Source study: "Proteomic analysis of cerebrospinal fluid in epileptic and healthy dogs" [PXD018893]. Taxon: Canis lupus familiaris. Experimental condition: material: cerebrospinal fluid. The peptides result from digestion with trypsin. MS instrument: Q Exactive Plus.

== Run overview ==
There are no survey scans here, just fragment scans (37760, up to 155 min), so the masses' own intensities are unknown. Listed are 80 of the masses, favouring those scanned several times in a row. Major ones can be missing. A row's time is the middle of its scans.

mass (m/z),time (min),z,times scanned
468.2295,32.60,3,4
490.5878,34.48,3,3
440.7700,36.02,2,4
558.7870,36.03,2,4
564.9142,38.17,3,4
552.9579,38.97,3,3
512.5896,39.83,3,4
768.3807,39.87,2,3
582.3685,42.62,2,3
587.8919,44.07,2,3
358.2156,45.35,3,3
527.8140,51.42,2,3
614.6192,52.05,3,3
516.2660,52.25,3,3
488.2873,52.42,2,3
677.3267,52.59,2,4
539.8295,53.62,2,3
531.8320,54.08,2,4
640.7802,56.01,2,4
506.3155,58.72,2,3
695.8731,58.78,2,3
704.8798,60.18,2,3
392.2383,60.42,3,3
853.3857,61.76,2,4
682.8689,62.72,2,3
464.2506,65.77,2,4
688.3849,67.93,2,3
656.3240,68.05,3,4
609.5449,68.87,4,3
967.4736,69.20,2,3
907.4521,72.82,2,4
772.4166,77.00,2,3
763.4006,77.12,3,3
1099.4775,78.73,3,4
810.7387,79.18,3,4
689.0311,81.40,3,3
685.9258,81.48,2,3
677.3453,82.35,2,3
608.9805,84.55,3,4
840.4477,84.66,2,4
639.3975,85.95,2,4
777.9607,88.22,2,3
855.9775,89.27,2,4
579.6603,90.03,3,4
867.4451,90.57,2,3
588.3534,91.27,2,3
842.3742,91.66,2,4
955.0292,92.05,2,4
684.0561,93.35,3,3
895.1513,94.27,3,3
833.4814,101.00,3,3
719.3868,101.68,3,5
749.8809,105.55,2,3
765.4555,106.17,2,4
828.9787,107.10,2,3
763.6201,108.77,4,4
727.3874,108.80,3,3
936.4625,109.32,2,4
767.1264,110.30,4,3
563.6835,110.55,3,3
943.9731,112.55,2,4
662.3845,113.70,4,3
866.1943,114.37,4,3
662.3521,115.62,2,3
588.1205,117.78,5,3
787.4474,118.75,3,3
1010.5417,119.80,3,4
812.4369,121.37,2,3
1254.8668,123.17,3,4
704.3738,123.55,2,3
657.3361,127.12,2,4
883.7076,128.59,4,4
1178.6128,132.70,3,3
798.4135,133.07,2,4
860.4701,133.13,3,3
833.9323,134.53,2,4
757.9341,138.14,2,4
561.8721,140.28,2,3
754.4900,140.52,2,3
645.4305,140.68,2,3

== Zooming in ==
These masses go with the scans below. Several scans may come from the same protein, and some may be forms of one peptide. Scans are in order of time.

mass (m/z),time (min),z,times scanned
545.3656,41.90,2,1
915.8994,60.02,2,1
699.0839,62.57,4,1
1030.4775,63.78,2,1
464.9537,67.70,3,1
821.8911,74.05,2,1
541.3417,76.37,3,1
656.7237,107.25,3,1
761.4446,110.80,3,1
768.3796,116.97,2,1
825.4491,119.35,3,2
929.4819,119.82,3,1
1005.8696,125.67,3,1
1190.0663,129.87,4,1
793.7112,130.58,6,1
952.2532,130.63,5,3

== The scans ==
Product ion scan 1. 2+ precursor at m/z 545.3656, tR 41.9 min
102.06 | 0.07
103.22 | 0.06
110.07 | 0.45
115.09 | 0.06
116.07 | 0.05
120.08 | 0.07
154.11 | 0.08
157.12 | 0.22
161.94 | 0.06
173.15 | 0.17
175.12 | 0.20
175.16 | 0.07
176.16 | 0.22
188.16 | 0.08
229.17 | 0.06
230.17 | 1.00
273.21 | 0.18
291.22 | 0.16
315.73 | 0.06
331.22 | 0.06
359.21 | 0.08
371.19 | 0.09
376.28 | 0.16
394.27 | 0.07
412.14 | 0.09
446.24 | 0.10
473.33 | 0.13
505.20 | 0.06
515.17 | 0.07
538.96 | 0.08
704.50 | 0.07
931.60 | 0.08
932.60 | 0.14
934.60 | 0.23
Identified fragments: none made
First choice: not identified

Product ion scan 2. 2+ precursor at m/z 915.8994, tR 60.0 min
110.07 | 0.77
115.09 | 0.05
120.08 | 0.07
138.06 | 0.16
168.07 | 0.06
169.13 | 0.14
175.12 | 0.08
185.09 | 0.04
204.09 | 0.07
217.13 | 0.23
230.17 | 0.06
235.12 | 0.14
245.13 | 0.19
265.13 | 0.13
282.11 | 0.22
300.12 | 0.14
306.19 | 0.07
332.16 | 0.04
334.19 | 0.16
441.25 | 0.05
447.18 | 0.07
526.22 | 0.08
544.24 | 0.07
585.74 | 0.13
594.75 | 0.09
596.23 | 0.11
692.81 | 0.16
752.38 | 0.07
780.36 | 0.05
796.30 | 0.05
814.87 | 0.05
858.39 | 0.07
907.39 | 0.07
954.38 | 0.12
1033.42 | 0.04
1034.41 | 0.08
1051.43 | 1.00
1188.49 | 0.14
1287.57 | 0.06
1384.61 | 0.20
Identified fragments: 1051.43 (y(9)), 110.07 (imm. H), 217.13 (PF-CO internal), 282.11 (b(3)-H2O), 1384.61 (y(12)), 245.13 (PF internal), 692.81 (y(12) 2+), 334.19 (PVH internal), 300.12 (b(3)), 1188.49 (y(10)), 235.12 (HP internal), 585.74 (y(10)-H2O 2+), 954.38 (y(8)), 596.23 (y(4)), 594.75 (y(10) 2+), 175.12 (y(1)), 1034.41 (y(9)-NH3), 526.22 (y(9) 2+), 447.18 (b(4)), 544.24 (b(5)), 752.38 (a(7)), 907.39 (precursor-NH3 2+), 858.39 (y(15) 2+), 120.08 (imm. F), 1287.57 (y(11)), 814.87 (y(14) 2+), 780.36 (b(7)), 441.25 (PFPV internal), 796.30 (y(6)), 185.09 (SP internal), 332.16 (SPF internal), 1033.42 (y(9)-H2O)
First choice: DSPFPVHPGTAEC[+57.0215]C[+57.0215]TR - secure, 99%
Protein: Vitamin D-binding protein (GC, A0A8P0TJY2)

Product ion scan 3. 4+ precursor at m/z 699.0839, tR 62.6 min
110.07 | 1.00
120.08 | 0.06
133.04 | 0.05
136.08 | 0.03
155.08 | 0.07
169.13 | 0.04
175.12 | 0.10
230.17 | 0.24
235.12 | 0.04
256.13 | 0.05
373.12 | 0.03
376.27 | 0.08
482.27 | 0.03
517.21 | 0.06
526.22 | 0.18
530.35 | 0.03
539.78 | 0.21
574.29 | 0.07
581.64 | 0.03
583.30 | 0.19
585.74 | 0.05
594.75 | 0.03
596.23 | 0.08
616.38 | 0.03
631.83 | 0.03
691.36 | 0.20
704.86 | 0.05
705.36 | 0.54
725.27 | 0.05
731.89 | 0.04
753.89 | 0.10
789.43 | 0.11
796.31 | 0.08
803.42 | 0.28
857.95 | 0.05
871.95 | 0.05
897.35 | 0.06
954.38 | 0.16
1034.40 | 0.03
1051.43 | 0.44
Relative to scan 2, this peptide measures about 962.52 Da heavier. The peaks in common include scan 2's y(1), y(4), y(6), y(8), y(9), y(9) 2+ and y(10) 2+.
Identified fragments: 110.07 (imm. H), 705.36 (b(8) 2+), 1051.43 (y(9)), 803.42 (b(10) 2+), 230.17 (cleaved tag), 539.78 (b(5) 2+), 583.30 (b(6) 2+), 526.22 (y(9) 2+), 954.38 (y(8)), 753.89 (b(9) 2+), 175.12 (y(1)), 796.31 (y(6)), 596.23 (y(4)), 155.08 (PG internal), 574.29 (b(6)-H2O 2+), 517.21 (y(9)-H2O 2+), 120.08 (imm. F), 897.35 (y(7)), 871.95 (b(11) 2+), 256.13 (PGT internal), 585.74 (y(10)-H2O 2+), 725.27 (y(5)), 133.04 (imm. C(cam)), 235.12 (HP internal), 631.83 (b(7) 2+), 594.75 (y(10) 2+), 482.27 (b(4) 2+), 581.64 (b(11) 3+), 1034.40 (y(9)-NH3)
First choice: [+229.1629]-SC[+57.0215]EK[+229.1629]DSPFPVHPGTAEC[+57.0215]C[+57.0215]TR - secure, 99%
Protein: Vitamin D-binding protein (GC, A0A8P0TJY2)

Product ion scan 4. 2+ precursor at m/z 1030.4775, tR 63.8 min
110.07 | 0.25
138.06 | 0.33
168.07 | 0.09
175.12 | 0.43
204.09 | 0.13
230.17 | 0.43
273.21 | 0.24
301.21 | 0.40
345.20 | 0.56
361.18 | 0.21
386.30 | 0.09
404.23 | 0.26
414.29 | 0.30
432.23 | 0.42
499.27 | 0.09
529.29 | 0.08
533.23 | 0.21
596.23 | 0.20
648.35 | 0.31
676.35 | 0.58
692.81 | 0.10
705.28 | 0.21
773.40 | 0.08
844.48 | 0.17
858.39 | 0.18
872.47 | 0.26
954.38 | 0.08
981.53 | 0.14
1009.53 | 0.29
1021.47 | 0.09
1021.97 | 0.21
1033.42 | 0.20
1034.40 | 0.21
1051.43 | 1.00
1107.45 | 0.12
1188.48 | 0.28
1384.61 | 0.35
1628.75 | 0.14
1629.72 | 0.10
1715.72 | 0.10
Against scan 2, the neutral mass is about 229.16 Da heavier. The peaks in common include scan 2's y(1), y(4), y(8), y(9), y(10), y(12), y(12) 2+ and y(15) 2+. Shifted by that mass: that scan's b(3) to 529.29, b(4) to 676.35, b(5) to 773.40, b(7) to 1009.53.
Identified fragments: 1051.43 (y(9)), 676.35 (b(4)), 345.20 (b(1)), 230.17 (cleaved tag), 175.12 (y(1)), 432.23 (b(2)), 1384.61 (y(12)), 648.35 (a(4)), 1009.53 (b(7)), 1188.48 (y(10)), 872.47 (b(6)), 404.23 (a(2)), 110.07 (imm. H), 1034.40 (y(9)-NH3), 1021.97 (precursor-NH3 2+), 1033.42 (y(9)-H2O), 596.23 (y(4)), 858.39 (y(15) 2+), 844.48 (a(6)), 981.53 (a(7)), 692.81 (y(12) 2+), 1021.47 (precursor-H2O 2+), 529.29 (b(3)), 954.38 (y(8)), 773.40 (b(5))
First choice: [+229.1629]-DSPFPVHPGTAEC[+57.0215]C[+57.0215]TR - secure, 99%
Protein: Vitamin D-binding protein (GC, A0A8P0TJY2)

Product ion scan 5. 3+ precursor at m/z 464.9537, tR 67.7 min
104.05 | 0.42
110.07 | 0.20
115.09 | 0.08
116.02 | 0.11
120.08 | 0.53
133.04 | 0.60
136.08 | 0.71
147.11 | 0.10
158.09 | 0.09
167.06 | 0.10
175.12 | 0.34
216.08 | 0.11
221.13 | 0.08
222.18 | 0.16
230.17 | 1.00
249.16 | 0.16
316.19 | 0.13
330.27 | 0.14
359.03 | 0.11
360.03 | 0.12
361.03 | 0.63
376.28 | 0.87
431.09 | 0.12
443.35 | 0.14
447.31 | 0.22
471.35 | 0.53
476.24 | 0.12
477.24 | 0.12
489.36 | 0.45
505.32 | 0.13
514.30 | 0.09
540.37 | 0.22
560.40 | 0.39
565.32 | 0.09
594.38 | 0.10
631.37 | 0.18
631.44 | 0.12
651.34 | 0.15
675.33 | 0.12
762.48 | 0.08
Identified fragments: 230.17 (cleaved tag), 376.28 (y(1)), 133.04 (imm. C(cam)), 471.35 (b(2)), 489.36 (y(2)), 104.05 (imm. M), 560.40 (y(3)), 330.27 (a(1)), 443.35 (a(2)), 316.19 (b(3) 2+), 631.44 (y(4)), 762.48 (y(5))
First choice: K[+229.1629]LC[+57.0215]MAALK[+229.1629] - probable, 90%; [+229.1629]-KLC[+57.0215]MAALK[+229.1629] - outside chance, 5%
The fragments leave the site open.
Protein: Vitamin D-binding protein (GC, A0A8P0TJY2)

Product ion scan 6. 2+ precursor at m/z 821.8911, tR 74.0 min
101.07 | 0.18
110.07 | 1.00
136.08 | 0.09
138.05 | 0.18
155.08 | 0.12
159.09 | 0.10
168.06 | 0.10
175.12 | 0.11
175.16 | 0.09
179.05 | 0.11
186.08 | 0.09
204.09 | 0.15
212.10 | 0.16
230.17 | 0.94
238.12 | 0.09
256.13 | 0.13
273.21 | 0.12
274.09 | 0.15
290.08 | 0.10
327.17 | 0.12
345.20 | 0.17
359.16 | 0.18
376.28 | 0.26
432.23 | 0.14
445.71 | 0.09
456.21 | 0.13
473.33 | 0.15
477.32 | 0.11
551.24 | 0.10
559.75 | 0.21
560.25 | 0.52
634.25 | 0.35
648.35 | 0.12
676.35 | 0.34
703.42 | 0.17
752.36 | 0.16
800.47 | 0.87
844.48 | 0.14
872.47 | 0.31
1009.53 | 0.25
Against scan 4, the neutral mass is about 417.17 Da lighter. The peaks in common include that scan's b(1), b(2), b(4), b(6) and b(7). Moved by the same mass: scan 4's y(4) to 179.05 (y(1) here), y(9) to 634.25 (y(6) here).
Identified fragments: 110.07 (imm. H), 230.17 (cleaved tag), 634.25 (y(6)), 676.35 (b(4)), 872.47 (b(6)), 1009.53 (b(7)), 359.16 (GTAE internal), 345.20 (b(1)), 844.48 (a(6)), 432.23 (b(2)), 256.13 (PGT internal), 456.21 (PGTAE internal), 327.17 (PGTA internal), 648.35 (a(4)), 179.05 (y(1)), 290.08 (y(2)-H2O), 238.12 (PGT-H2O internal)
First choice: [+229.1629]-DSPFPVHPGTAEC[+57.0215] - secure, 99%
Protein: Vitamin D-binding protein (GC, A0A8P0TJY2)

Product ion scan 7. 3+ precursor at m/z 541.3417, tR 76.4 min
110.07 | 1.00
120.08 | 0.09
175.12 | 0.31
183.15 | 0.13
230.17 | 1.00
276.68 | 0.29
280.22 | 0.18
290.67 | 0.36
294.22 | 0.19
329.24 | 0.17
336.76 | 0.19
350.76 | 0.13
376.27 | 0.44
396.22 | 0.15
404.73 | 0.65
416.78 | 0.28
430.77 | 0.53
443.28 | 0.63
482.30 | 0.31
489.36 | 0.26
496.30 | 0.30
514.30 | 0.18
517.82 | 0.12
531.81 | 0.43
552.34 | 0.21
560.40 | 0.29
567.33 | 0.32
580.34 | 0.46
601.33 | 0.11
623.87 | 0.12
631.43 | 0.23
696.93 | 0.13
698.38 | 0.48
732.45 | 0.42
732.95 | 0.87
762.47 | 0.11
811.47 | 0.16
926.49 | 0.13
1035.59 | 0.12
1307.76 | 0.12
Compared with scan 5, the neutral mass is about 229.16 Da heavier. Recurring here: scan 5's y(1), y(2), y(3), y(4) and y(5). Shifted by that mass, divided by the ion's charge: that scan's b(3) 2+ to 430.77.
Identified fragments: 230.17 (cleaved tag), 430.77 (b(3) 2+), 376.27 (y(1)), 531.81 (b(5) 2+), 567.33 (b(6) 2+), 496.30 (b(4) 2+), 560.40 (y(3)), 489.36 (y(2)), 631.43 (y(4)), 294.22 (b(1) 2+), 350.76 (b(2) 2+), 1035.59 (y(7)), 623.87 (b(7) 2+), 762.47 (y(5))
First choice: [+229.1629]-K[+229.1629]LC[+57.0215]MAALK[+229.1629] - secure, 99%
Protein: Vitamin D-binding protein (GC, A0A8P0TJY2)
Looks chimeric with: [+229.1629]-VNHIDLPSPIER, charge 3, m/z 540.31; its peaks: 175.12 (y(1)), 443.28 (b(2)), 514.30 (y(4)), 580.34 (b(3)), 601.33 (y(5)), 698.38 (y(6)), 811.47 (y(7)), 926.49 (y(8))

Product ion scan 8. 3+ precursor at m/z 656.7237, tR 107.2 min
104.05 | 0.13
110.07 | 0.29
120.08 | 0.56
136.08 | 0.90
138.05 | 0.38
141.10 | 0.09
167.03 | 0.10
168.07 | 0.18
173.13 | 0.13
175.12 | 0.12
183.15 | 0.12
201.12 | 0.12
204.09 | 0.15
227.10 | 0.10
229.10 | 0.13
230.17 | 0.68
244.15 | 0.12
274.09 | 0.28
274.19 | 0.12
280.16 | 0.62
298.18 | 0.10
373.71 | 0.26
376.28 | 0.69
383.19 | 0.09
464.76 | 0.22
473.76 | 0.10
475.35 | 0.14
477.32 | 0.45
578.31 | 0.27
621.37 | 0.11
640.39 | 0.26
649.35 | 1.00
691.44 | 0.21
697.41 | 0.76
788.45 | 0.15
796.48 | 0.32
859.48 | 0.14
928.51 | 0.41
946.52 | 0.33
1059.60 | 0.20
Identified fragments: 649.35 (b(4)), 136.08 (imm. Y), 697.41 (y(4)), 376.28 (y(1)), 230.17 (cleaved tag), 280.16 (PLS-H2O internal), 477.32 (y(2)), 928.51 (b(7)-H2O), 946.52 (b(7)), 796.48 (y(5)), 578.31 (b(3)), 640.39 (y(3)), 1059.60 (b(8)), 859.48 (b(6)), 173.13 (LS-CO internal), 201.12 (LS internal), 298.18 (PLS internal)
First choice: [+229.1629]-YGQAPLSLLVGYTK[+229.1629] - secure, 99%
Protein: Vitamin D-binding protein (GC, A0A8P0TJY2)

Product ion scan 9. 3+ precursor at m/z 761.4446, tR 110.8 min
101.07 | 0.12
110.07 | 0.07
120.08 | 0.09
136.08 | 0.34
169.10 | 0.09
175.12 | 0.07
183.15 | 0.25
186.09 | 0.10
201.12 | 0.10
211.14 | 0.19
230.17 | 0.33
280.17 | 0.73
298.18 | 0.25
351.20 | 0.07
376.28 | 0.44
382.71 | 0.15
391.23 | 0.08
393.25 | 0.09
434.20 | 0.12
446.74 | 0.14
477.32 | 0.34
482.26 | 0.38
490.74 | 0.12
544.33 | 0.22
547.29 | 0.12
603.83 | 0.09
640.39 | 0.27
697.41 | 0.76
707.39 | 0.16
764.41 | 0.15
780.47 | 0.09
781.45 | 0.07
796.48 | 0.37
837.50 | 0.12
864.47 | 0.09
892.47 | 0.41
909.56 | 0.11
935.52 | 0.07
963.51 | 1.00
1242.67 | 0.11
Against scan 8, this peptide measures about 314.16 Da heavier. Shared peaks include that scan's y(1), y(2), y(3), y(4) and y(5). Moved by the same mass: that scan's b(3) to 892.47 (b(6) here), b(4) to 963.51 (b(7) here).
Identified fragments: 963.51 (b(7)), 697.41 (y(4)), 280.17 (PLS-H2O internal), 376.28 (y(1)), 892.47 (b(6)), 796.48 (y(5)), 477.32 (y(2)), 136.08 (imm. Y), 230.17 (cleaved tag), 640.39 (y(3)), 298.18 (PLS internal), 183.15 (PL-CO internal), 544.33 (b(3)), 211.14 (PL internal), 707.39 (b(4)), 764.41 (b(5)), 101.07 (imm. Q), 909.56 (y(6)), 1242.67 (b(10)-H2O), 201.12 (LS internal), 186.09 (GQ internal), 169.10 (AP internal), 935.52 (a(7))
First choice: [+229.1629]-SINYGQAPLSLLVGYTK[+229.1629] - secure, 99%
Protein: Vitamin D-binding protein (GC, A0A8P0TJY2)

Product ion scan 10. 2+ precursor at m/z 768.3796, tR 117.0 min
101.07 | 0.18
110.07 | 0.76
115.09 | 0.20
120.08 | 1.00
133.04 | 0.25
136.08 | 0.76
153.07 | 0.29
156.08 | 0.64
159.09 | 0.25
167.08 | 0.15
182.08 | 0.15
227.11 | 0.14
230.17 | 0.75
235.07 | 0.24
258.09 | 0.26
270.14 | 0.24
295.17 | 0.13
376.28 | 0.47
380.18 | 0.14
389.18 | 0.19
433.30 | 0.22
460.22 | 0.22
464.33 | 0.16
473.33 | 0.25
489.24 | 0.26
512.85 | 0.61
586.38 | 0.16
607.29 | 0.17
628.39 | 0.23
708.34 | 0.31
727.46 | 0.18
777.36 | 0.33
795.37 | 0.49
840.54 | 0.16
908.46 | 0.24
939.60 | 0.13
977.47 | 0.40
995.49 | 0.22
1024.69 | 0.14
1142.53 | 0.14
Identified fragments: 120.08 (imm. F), 136.08 (imm. Y), 230.17 (cleaved tag), 795.37 (b(5)), 977.47 (b(7)-H2O), 777.36 (b(5)-H2O), 708.34 (b(4)), 908.46 (b(6)), 995.49 (b(7)), 460.22 (b(2)), 607.29 (b(3)), 182.08 (y(1)), 1142.53 (b(8)), 295.17 (y(2))
First choice: [+229.1629]-DDFTSLSM[+15.9949]VLY - secure, 99%
Protein: Vitamin D-binding protein (GC, A0A8P0TJY2)

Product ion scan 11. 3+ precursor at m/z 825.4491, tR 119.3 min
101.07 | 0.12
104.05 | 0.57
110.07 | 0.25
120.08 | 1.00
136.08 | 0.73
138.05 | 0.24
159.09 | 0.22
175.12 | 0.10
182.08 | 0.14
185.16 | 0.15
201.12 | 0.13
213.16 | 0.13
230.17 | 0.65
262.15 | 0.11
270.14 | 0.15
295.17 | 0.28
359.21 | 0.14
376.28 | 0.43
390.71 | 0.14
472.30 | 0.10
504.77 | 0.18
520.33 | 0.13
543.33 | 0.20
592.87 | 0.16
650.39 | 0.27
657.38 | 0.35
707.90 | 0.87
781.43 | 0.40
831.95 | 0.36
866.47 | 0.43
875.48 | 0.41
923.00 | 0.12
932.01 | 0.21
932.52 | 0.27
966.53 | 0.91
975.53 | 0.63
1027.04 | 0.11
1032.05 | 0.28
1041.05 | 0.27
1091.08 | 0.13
Identified fragments: 120.08 (imm. F), 966.53 (b(14)-H2O 2+), 707.90 (b(9) 2+), 136.08 (imm. Y), 230.17 (cleaved tag), 975.53 (b(14) 2+), 104.05 (imm. M), 866.47 (b(12)-H2O 2+), 875.48 (b(12) 2+), 781.43 (b(10) 2+), 831.95 (b(11) 2+), 657.38 (b(4)), 295.17 (y(2)), 1032.05 (b(15)-H2O 2+), 650.39 (b(8) 2+), 1041.05 (b(15) 2+), 932.52 (b(13) 2+ 13C), 932.01 (b(13) 2+), 543.33 (b(3)), 592.87 (b(7) 2+), 185.16 (VL-CO internal), 359.21 (b(1)), 182.08 (y(1)), 201.12 (SL internal), 213.16 (VL internal), 923.00 (b(13)-H2O 2+), 472.30 (b(2))
First choice: [+229.1629]-ELANLGK[+229.1629]DDFTSLSMVLY - secure, 99%
Protein: Vitamin D-binding protein (GC, A0A8P0TJY2)

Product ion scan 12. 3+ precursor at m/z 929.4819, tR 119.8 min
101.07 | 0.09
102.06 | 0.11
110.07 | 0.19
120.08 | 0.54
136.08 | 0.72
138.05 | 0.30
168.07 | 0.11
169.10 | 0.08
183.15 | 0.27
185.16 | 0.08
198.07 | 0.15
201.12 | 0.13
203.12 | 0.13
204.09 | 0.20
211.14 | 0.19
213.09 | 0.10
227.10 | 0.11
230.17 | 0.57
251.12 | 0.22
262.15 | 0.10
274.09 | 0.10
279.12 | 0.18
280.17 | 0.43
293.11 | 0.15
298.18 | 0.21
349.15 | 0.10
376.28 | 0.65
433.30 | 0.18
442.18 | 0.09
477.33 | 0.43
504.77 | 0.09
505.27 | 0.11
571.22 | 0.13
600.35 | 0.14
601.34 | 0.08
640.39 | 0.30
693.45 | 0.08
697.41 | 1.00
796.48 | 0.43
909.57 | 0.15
Against scan 9, the neutral mass is about 504.11 Da heavier. Recurring here: scan 9's y(1), y(2), y(3), y(4) and y(5).
Identified fragments: 697.41 (y(4)), 136.08 (imm. Y), 376.28 (y(1)), 230.17 (cleaved tag), 120.08 (imm. F), 280.17 (PLS-H2O internal), 477.33 (y(2)), 796.48 (y(5)), 640.39 (y(3)), 183.15 (PL-CO internal), 251.12 (a(2)), 298.18 (PLS internal), 211.14 (PL internal), 279.12 (b(2)), 293.11 (YE internal), 201.12 (SI internal), 571.22 (b(4)), 102.06 (imm. E), 349.15 (YGQ internal), 101.07 (imm. Q), 442.18 (b(3)), 169.10 (AP internal)
First choice: FMYEYSINYGQAPLSLLVGYTK[+229.1629] - probable, 90%
Protein: Vitamin D-binding protein (GC, A0A8P0TJY2)

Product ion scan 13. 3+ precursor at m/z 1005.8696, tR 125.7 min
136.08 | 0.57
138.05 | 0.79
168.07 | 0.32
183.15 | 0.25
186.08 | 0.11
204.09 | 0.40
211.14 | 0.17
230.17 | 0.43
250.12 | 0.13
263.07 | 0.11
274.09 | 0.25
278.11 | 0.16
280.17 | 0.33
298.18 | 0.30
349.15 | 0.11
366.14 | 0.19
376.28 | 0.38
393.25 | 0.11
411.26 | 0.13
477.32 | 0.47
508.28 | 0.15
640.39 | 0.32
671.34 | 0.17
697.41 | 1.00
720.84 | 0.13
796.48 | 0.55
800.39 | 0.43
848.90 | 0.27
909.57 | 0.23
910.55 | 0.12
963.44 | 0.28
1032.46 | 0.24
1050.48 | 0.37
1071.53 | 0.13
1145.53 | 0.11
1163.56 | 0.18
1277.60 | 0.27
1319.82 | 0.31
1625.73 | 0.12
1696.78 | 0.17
Against scan 12, this peptide measures about 229.16 Da heavier. The peaks in common include that scan's y(1), y(2), y(3), y(4) and y(5). Moved by the same mass: that scan's b(2) to 508.28, b(3) to 671.34, b(4) to 800.39.
Identified fragments: 697.41 (y(4)), 136.08 (imm. Y), 796.48 (y(5)), 477.32 (y(2)), 800.39 (b(4)), 230.17 (cleaved tag), 376.28 (y(1)), 1050.48 (b(6)), 280.17 (PLS-H2O internal), 640.39 (y(3)), 1319.82 (y(10)), 298.18 (PLS internal), 963.44 (b(5)), 1277.60 (b(8)), 183.15 (PL-CO internal), 1032.46 (b(6)-H2O), 909.57 (y(6)), 1163.56 (b(7)), 671.34 (b(3)), 1696.78 (b(12)), 211.14 (PL internal), 278.11 (NY internal), 508.28 (b(2)), 250.12 (NY-CO internal), 411.26 (PLSL internal), 1625.73 (b(11)), 349.15 (YGQ internal)
First choice: [+229.1629]-FMYEYSINYGQAPLSLLVGYTK[+229.1629] - secure, 99%
Protein: Vitamin D-binding protein (GC, A0A8P0TJY2)

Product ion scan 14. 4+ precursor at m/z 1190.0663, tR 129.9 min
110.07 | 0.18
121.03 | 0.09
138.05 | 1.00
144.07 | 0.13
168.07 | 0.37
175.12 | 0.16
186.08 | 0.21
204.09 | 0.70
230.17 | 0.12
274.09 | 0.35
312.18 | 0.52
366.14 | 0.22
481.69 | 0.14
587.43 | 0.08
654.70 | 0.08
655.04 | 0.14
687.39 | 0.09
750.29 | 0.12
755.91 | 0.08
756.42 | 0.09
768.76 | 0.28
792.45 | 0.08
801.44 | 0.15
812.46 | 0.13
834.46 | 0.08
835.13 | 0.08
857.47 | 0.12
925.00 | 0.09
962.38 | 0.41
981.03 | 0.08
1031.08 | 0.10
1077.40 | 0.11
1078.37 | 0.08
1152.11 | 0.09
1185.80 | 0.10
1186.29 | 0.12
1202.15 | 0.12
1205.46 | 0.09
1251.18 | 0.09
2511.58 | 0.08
Identified fragments: 312.18 (y(2)), 962.38 (y(7)), 110.07 (imm. H), 175.12 (y(1)), 801.44 (b(17) 3+), 481.69 (y(7) 2+), 812.46 (b(10) 2+), 230.17 (cleaved tag), 750.29 (y(5)), 1077.40 (y(8)), 1185.80 (precursor-NH3 4+), 1152.11 (b(16) 2+), 1251.18 (b(18) 2+), 687.39 (b(14) 3+), 1205.46 (y(10)), 981.03 (b(13) 2+), 587.43 (b(1)), 834.46 (b(18) 3+), 755.91 (b(9) 2+)
First choice: [+229.1629]-K[+229.1629]FPSSTFEQISHLVNEVVSLTETC[+57.0215]C[+57.0215]AEGADPDC[+57.0215]YDHR - probable, 90%
Protein: Vitamin D-binding protein (GC, A0A8P0TJY2)

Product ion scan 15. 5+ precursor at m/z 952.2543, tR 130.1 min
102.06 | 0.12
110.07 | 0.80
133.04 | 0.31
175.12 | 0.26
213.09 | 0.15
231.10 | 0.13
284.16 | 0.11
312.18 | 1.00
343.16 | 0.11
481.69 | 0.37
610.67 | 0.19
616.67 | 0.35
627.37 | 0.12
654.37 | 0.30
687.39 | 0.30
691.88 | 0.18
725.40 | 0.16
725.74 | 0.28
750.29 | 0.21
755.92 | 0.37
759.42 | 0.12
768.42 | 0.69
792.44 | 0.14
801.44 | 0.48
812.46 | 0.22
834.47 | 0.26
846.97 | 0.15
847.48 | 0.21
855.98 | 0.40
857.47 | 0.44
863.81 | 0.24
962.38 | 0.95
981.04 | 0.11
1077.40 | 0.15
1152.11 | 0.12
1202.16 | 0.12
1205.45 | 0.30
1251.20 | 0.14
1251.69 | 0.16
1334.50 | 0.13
The same neutral mass as scan 14, at another charge and at about the same time. Shared peaks include that scan's b(18) 3+, y(1), y(2), y(5), y(7), y(7) 2+, y(8) and y(10).
Identified fragments: 312.18 (y(2)), 962.38 (y(7)), 110.07 (imm. H), 768.42 (b(16) 3+), 801.44 (b(17) 3+), 855.98 (b(11) 2+), 481.69 (y(7) 2+), 755.92 (b(9) 2+), 616.67 (b(12) 3+), 133.04 (imm. C(cam)), 687.39 (b(14) 3+), 1205.45 (y(10)), 654.37 (b(13) 3+), 725.74 (b(15) 3+ 13C), 175.12 (y(1)), 834.47 (b(18) 3+), 812.46 (b(10) 2+), 750.29 (y(5)), 847.48 (b(11)-H2O 2+ 13C), 691.88 (b(8) 2+), 725.40 (b(15) 3+), 213.09 (DP internal), 1077.40 (y(8)), 846.97 (b(11)-H2O 2+), 1251.20 (b(18) 2+), 1334.50 (y(11)), 231.10 (TE internal), 102.06 (imm. E), 627.37 (b(7) 2+), 343.16 (VNE internal), 981.04 (b(13) 2+)
First choice: [+229.1629]-K[+229.1629]FPSSTFEQISHLVNEVVSLTETC[+57.0215]C[+57.0215]AEGADPDC[+57.0215]YDHR - secure, 99%
Protein: Vitamin D-binding protein (GC, A0A8P0TJY2)

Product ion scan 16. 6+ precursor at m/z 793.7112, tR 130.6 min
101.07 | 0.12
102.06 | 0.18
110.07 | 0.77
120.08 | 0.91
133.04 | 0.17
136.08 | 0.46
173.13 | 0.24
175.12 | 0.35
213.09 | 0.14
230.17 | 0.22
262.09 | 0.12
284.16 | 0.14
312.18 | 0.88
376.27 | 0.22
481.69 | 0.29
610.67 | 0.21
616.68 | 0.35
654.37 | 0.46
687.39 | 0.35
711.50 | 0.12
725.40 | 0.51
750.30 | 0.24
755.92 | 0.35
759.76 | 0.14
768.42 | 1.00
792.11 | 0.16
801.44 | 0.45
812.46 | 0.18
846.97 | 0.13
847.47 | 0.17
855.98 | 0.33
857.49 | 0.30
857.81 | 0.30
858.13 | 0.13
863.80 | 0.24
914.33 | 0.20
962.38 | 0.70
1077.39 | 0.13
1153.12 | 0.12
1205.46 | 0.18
The same neutral mass as scan 15, in a different charge state and at about the same time. Shared peaks include that scan's b(17) 3+, y(1), y(2), y(5), y(7), y(7) 2+, y(8) and y(10).
Identified fragments: 768.42 (b(16) 3+), 120.08 (imm. F), 312.18 (y(2)), 110.07 (imm. H), 962.38 (y(7)), 725.40 (b(15) 3+), 136.08 (imm. Y), 654.37 (b(13) 3+), 801.44 (b(17) 3+), 755.92 (b(9) 2+), 616.68 (b(12) 3+), 175.12 (y(1)), 687.39 (b(14) 3+), 855.98 (b(11) 2+), 481.69 (y(7) 2+), 750.30 (y(5)), 230.17 (cleaved tag), 102.06 (imm. E), 1205.46 (y(10)), 812.46 (b(10) 2+), 133.04 (imm. C(cam)), 847.47 (b(11)-NH3 2+), 213.09 (DP internal), 846.97 (b(11)-H2O 2+), 1077.39 (y(8)), 262.09 (TC[+57.0215] internal), 101.07 (imm. Q)
First choice: [+229.1629]-K[+229.1629]FPSSTFEQISHLVNEVVSLTETC[+57.0215]C[+57.0215]AEGADPDC[+57.0215]YDHR - probable, 90%
Protein: Vitamin D-binding protein (GC, A0A8P0TJY2)

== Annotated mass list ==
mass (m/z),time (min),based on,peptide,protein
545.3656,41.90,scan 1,unassigned,-
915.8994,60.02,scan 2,DSPFPVHPGTAEC[+57.0215]C[+57.0215]TR,Vitamin D-binding protein (A0A8P0TJY2)
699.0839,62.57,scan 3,[+229.1629]-SC[+57.0215]EK[+229.1629]DSPFPVHPGTAEC[+57.0215]C[+57.0215]TR,Vitamin D-binding protein (A0A8P0TJY2)
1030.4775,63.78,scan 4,[+229.1629]-DSPFPVHPGTAEC[+57.0215]C[+57.0215]TR,Vitamin D-binding protein (A0A8P0TJY2)
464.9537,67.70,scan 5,K[+229.1629]LC[+57.0215]MAALK[+229.1629] (site uncertain),Vitamin D-binding protein (A0A8P0TJY2)
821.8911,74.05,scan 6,[+229.1629]-DSPFPVHPGTAEC[+57.0215],Vitamin D-binding protein (A0A8P0TJY2)
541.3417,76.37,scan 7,[+229.1629]-K[+229.1629]LC[+57.0215]MAALK[+229.1629],Vitamin D-binding protein (A0A8P0TJY2)
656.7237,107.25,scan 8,[+229.1629]-YGQAPLSLLVGYTK[+229.1629],Vitamin D-binding protein (A0A8P0TJY2)
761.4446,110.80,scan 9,[+229.1629]-SINYGQAPLSLLVGYTK[+229.1629],Vitamin D-binding protein (A0A8P0TJY2)
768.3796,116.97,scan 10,[+229.1629]-DDFTSLSM[+15.9949]VLY,Vitamin D-binding protein (A0A8P0TJY2)
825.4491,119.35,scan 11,[+229.1629]-ELANLGK[+229.1629]DDFTSLSMVLY,Vitamin D-binding protein (A0A8P0TJY2)
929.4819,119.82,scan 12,FMYEYSINYGQAPLSLLVGYTK[+229.1629],Vitamin D-binding protein (A0A8P0TJY2)
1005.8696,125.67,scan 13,[+229.1629]-FMYEYSINYGQAPLSLLVGYTK[+229.1629],Vitamin D-binding protein (A0A8P0TJY2)
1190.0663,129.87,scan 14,[+229.1629]-K[+229.1629]FPSSTFEQISHLVNEVVSLTETC[+57.0215]C[+57.0215]AEGADPDC[+57.0215]YDHR,Vitamin D-binding protein (A0A8P0TJY2)
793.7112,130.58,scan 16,[+229.1629]-K[+229.1629]FPSSTFEQISHLVNEVVSLTETC[+57.0215]C[+57.0215]AEGADPDC[+57.0215]YDHR,Vitamin D-binding protein (A0A8P0TJY2)
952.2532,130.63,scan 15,[+229.1629]-K[+229.1629]FPSSTFEQISHLVNEVVSLTETC[+57.0215]C[+57.0215]AEGADPDC[+57.0215]YDHR,Vitamin D-binding protein (A0A8P0TJY2)

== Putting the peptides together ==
- Scans 2, 3, 4, 5, 6, 7, 8, 9, 10, 11, 12, 13, 14, 15 and 16: 10 peptides of Vitamin D-binding protein (GC, A0A8P0TJY2). These scans cover residues 48-65, 68-104, 112-131, 137-144 and 176-197 of its 491 residues.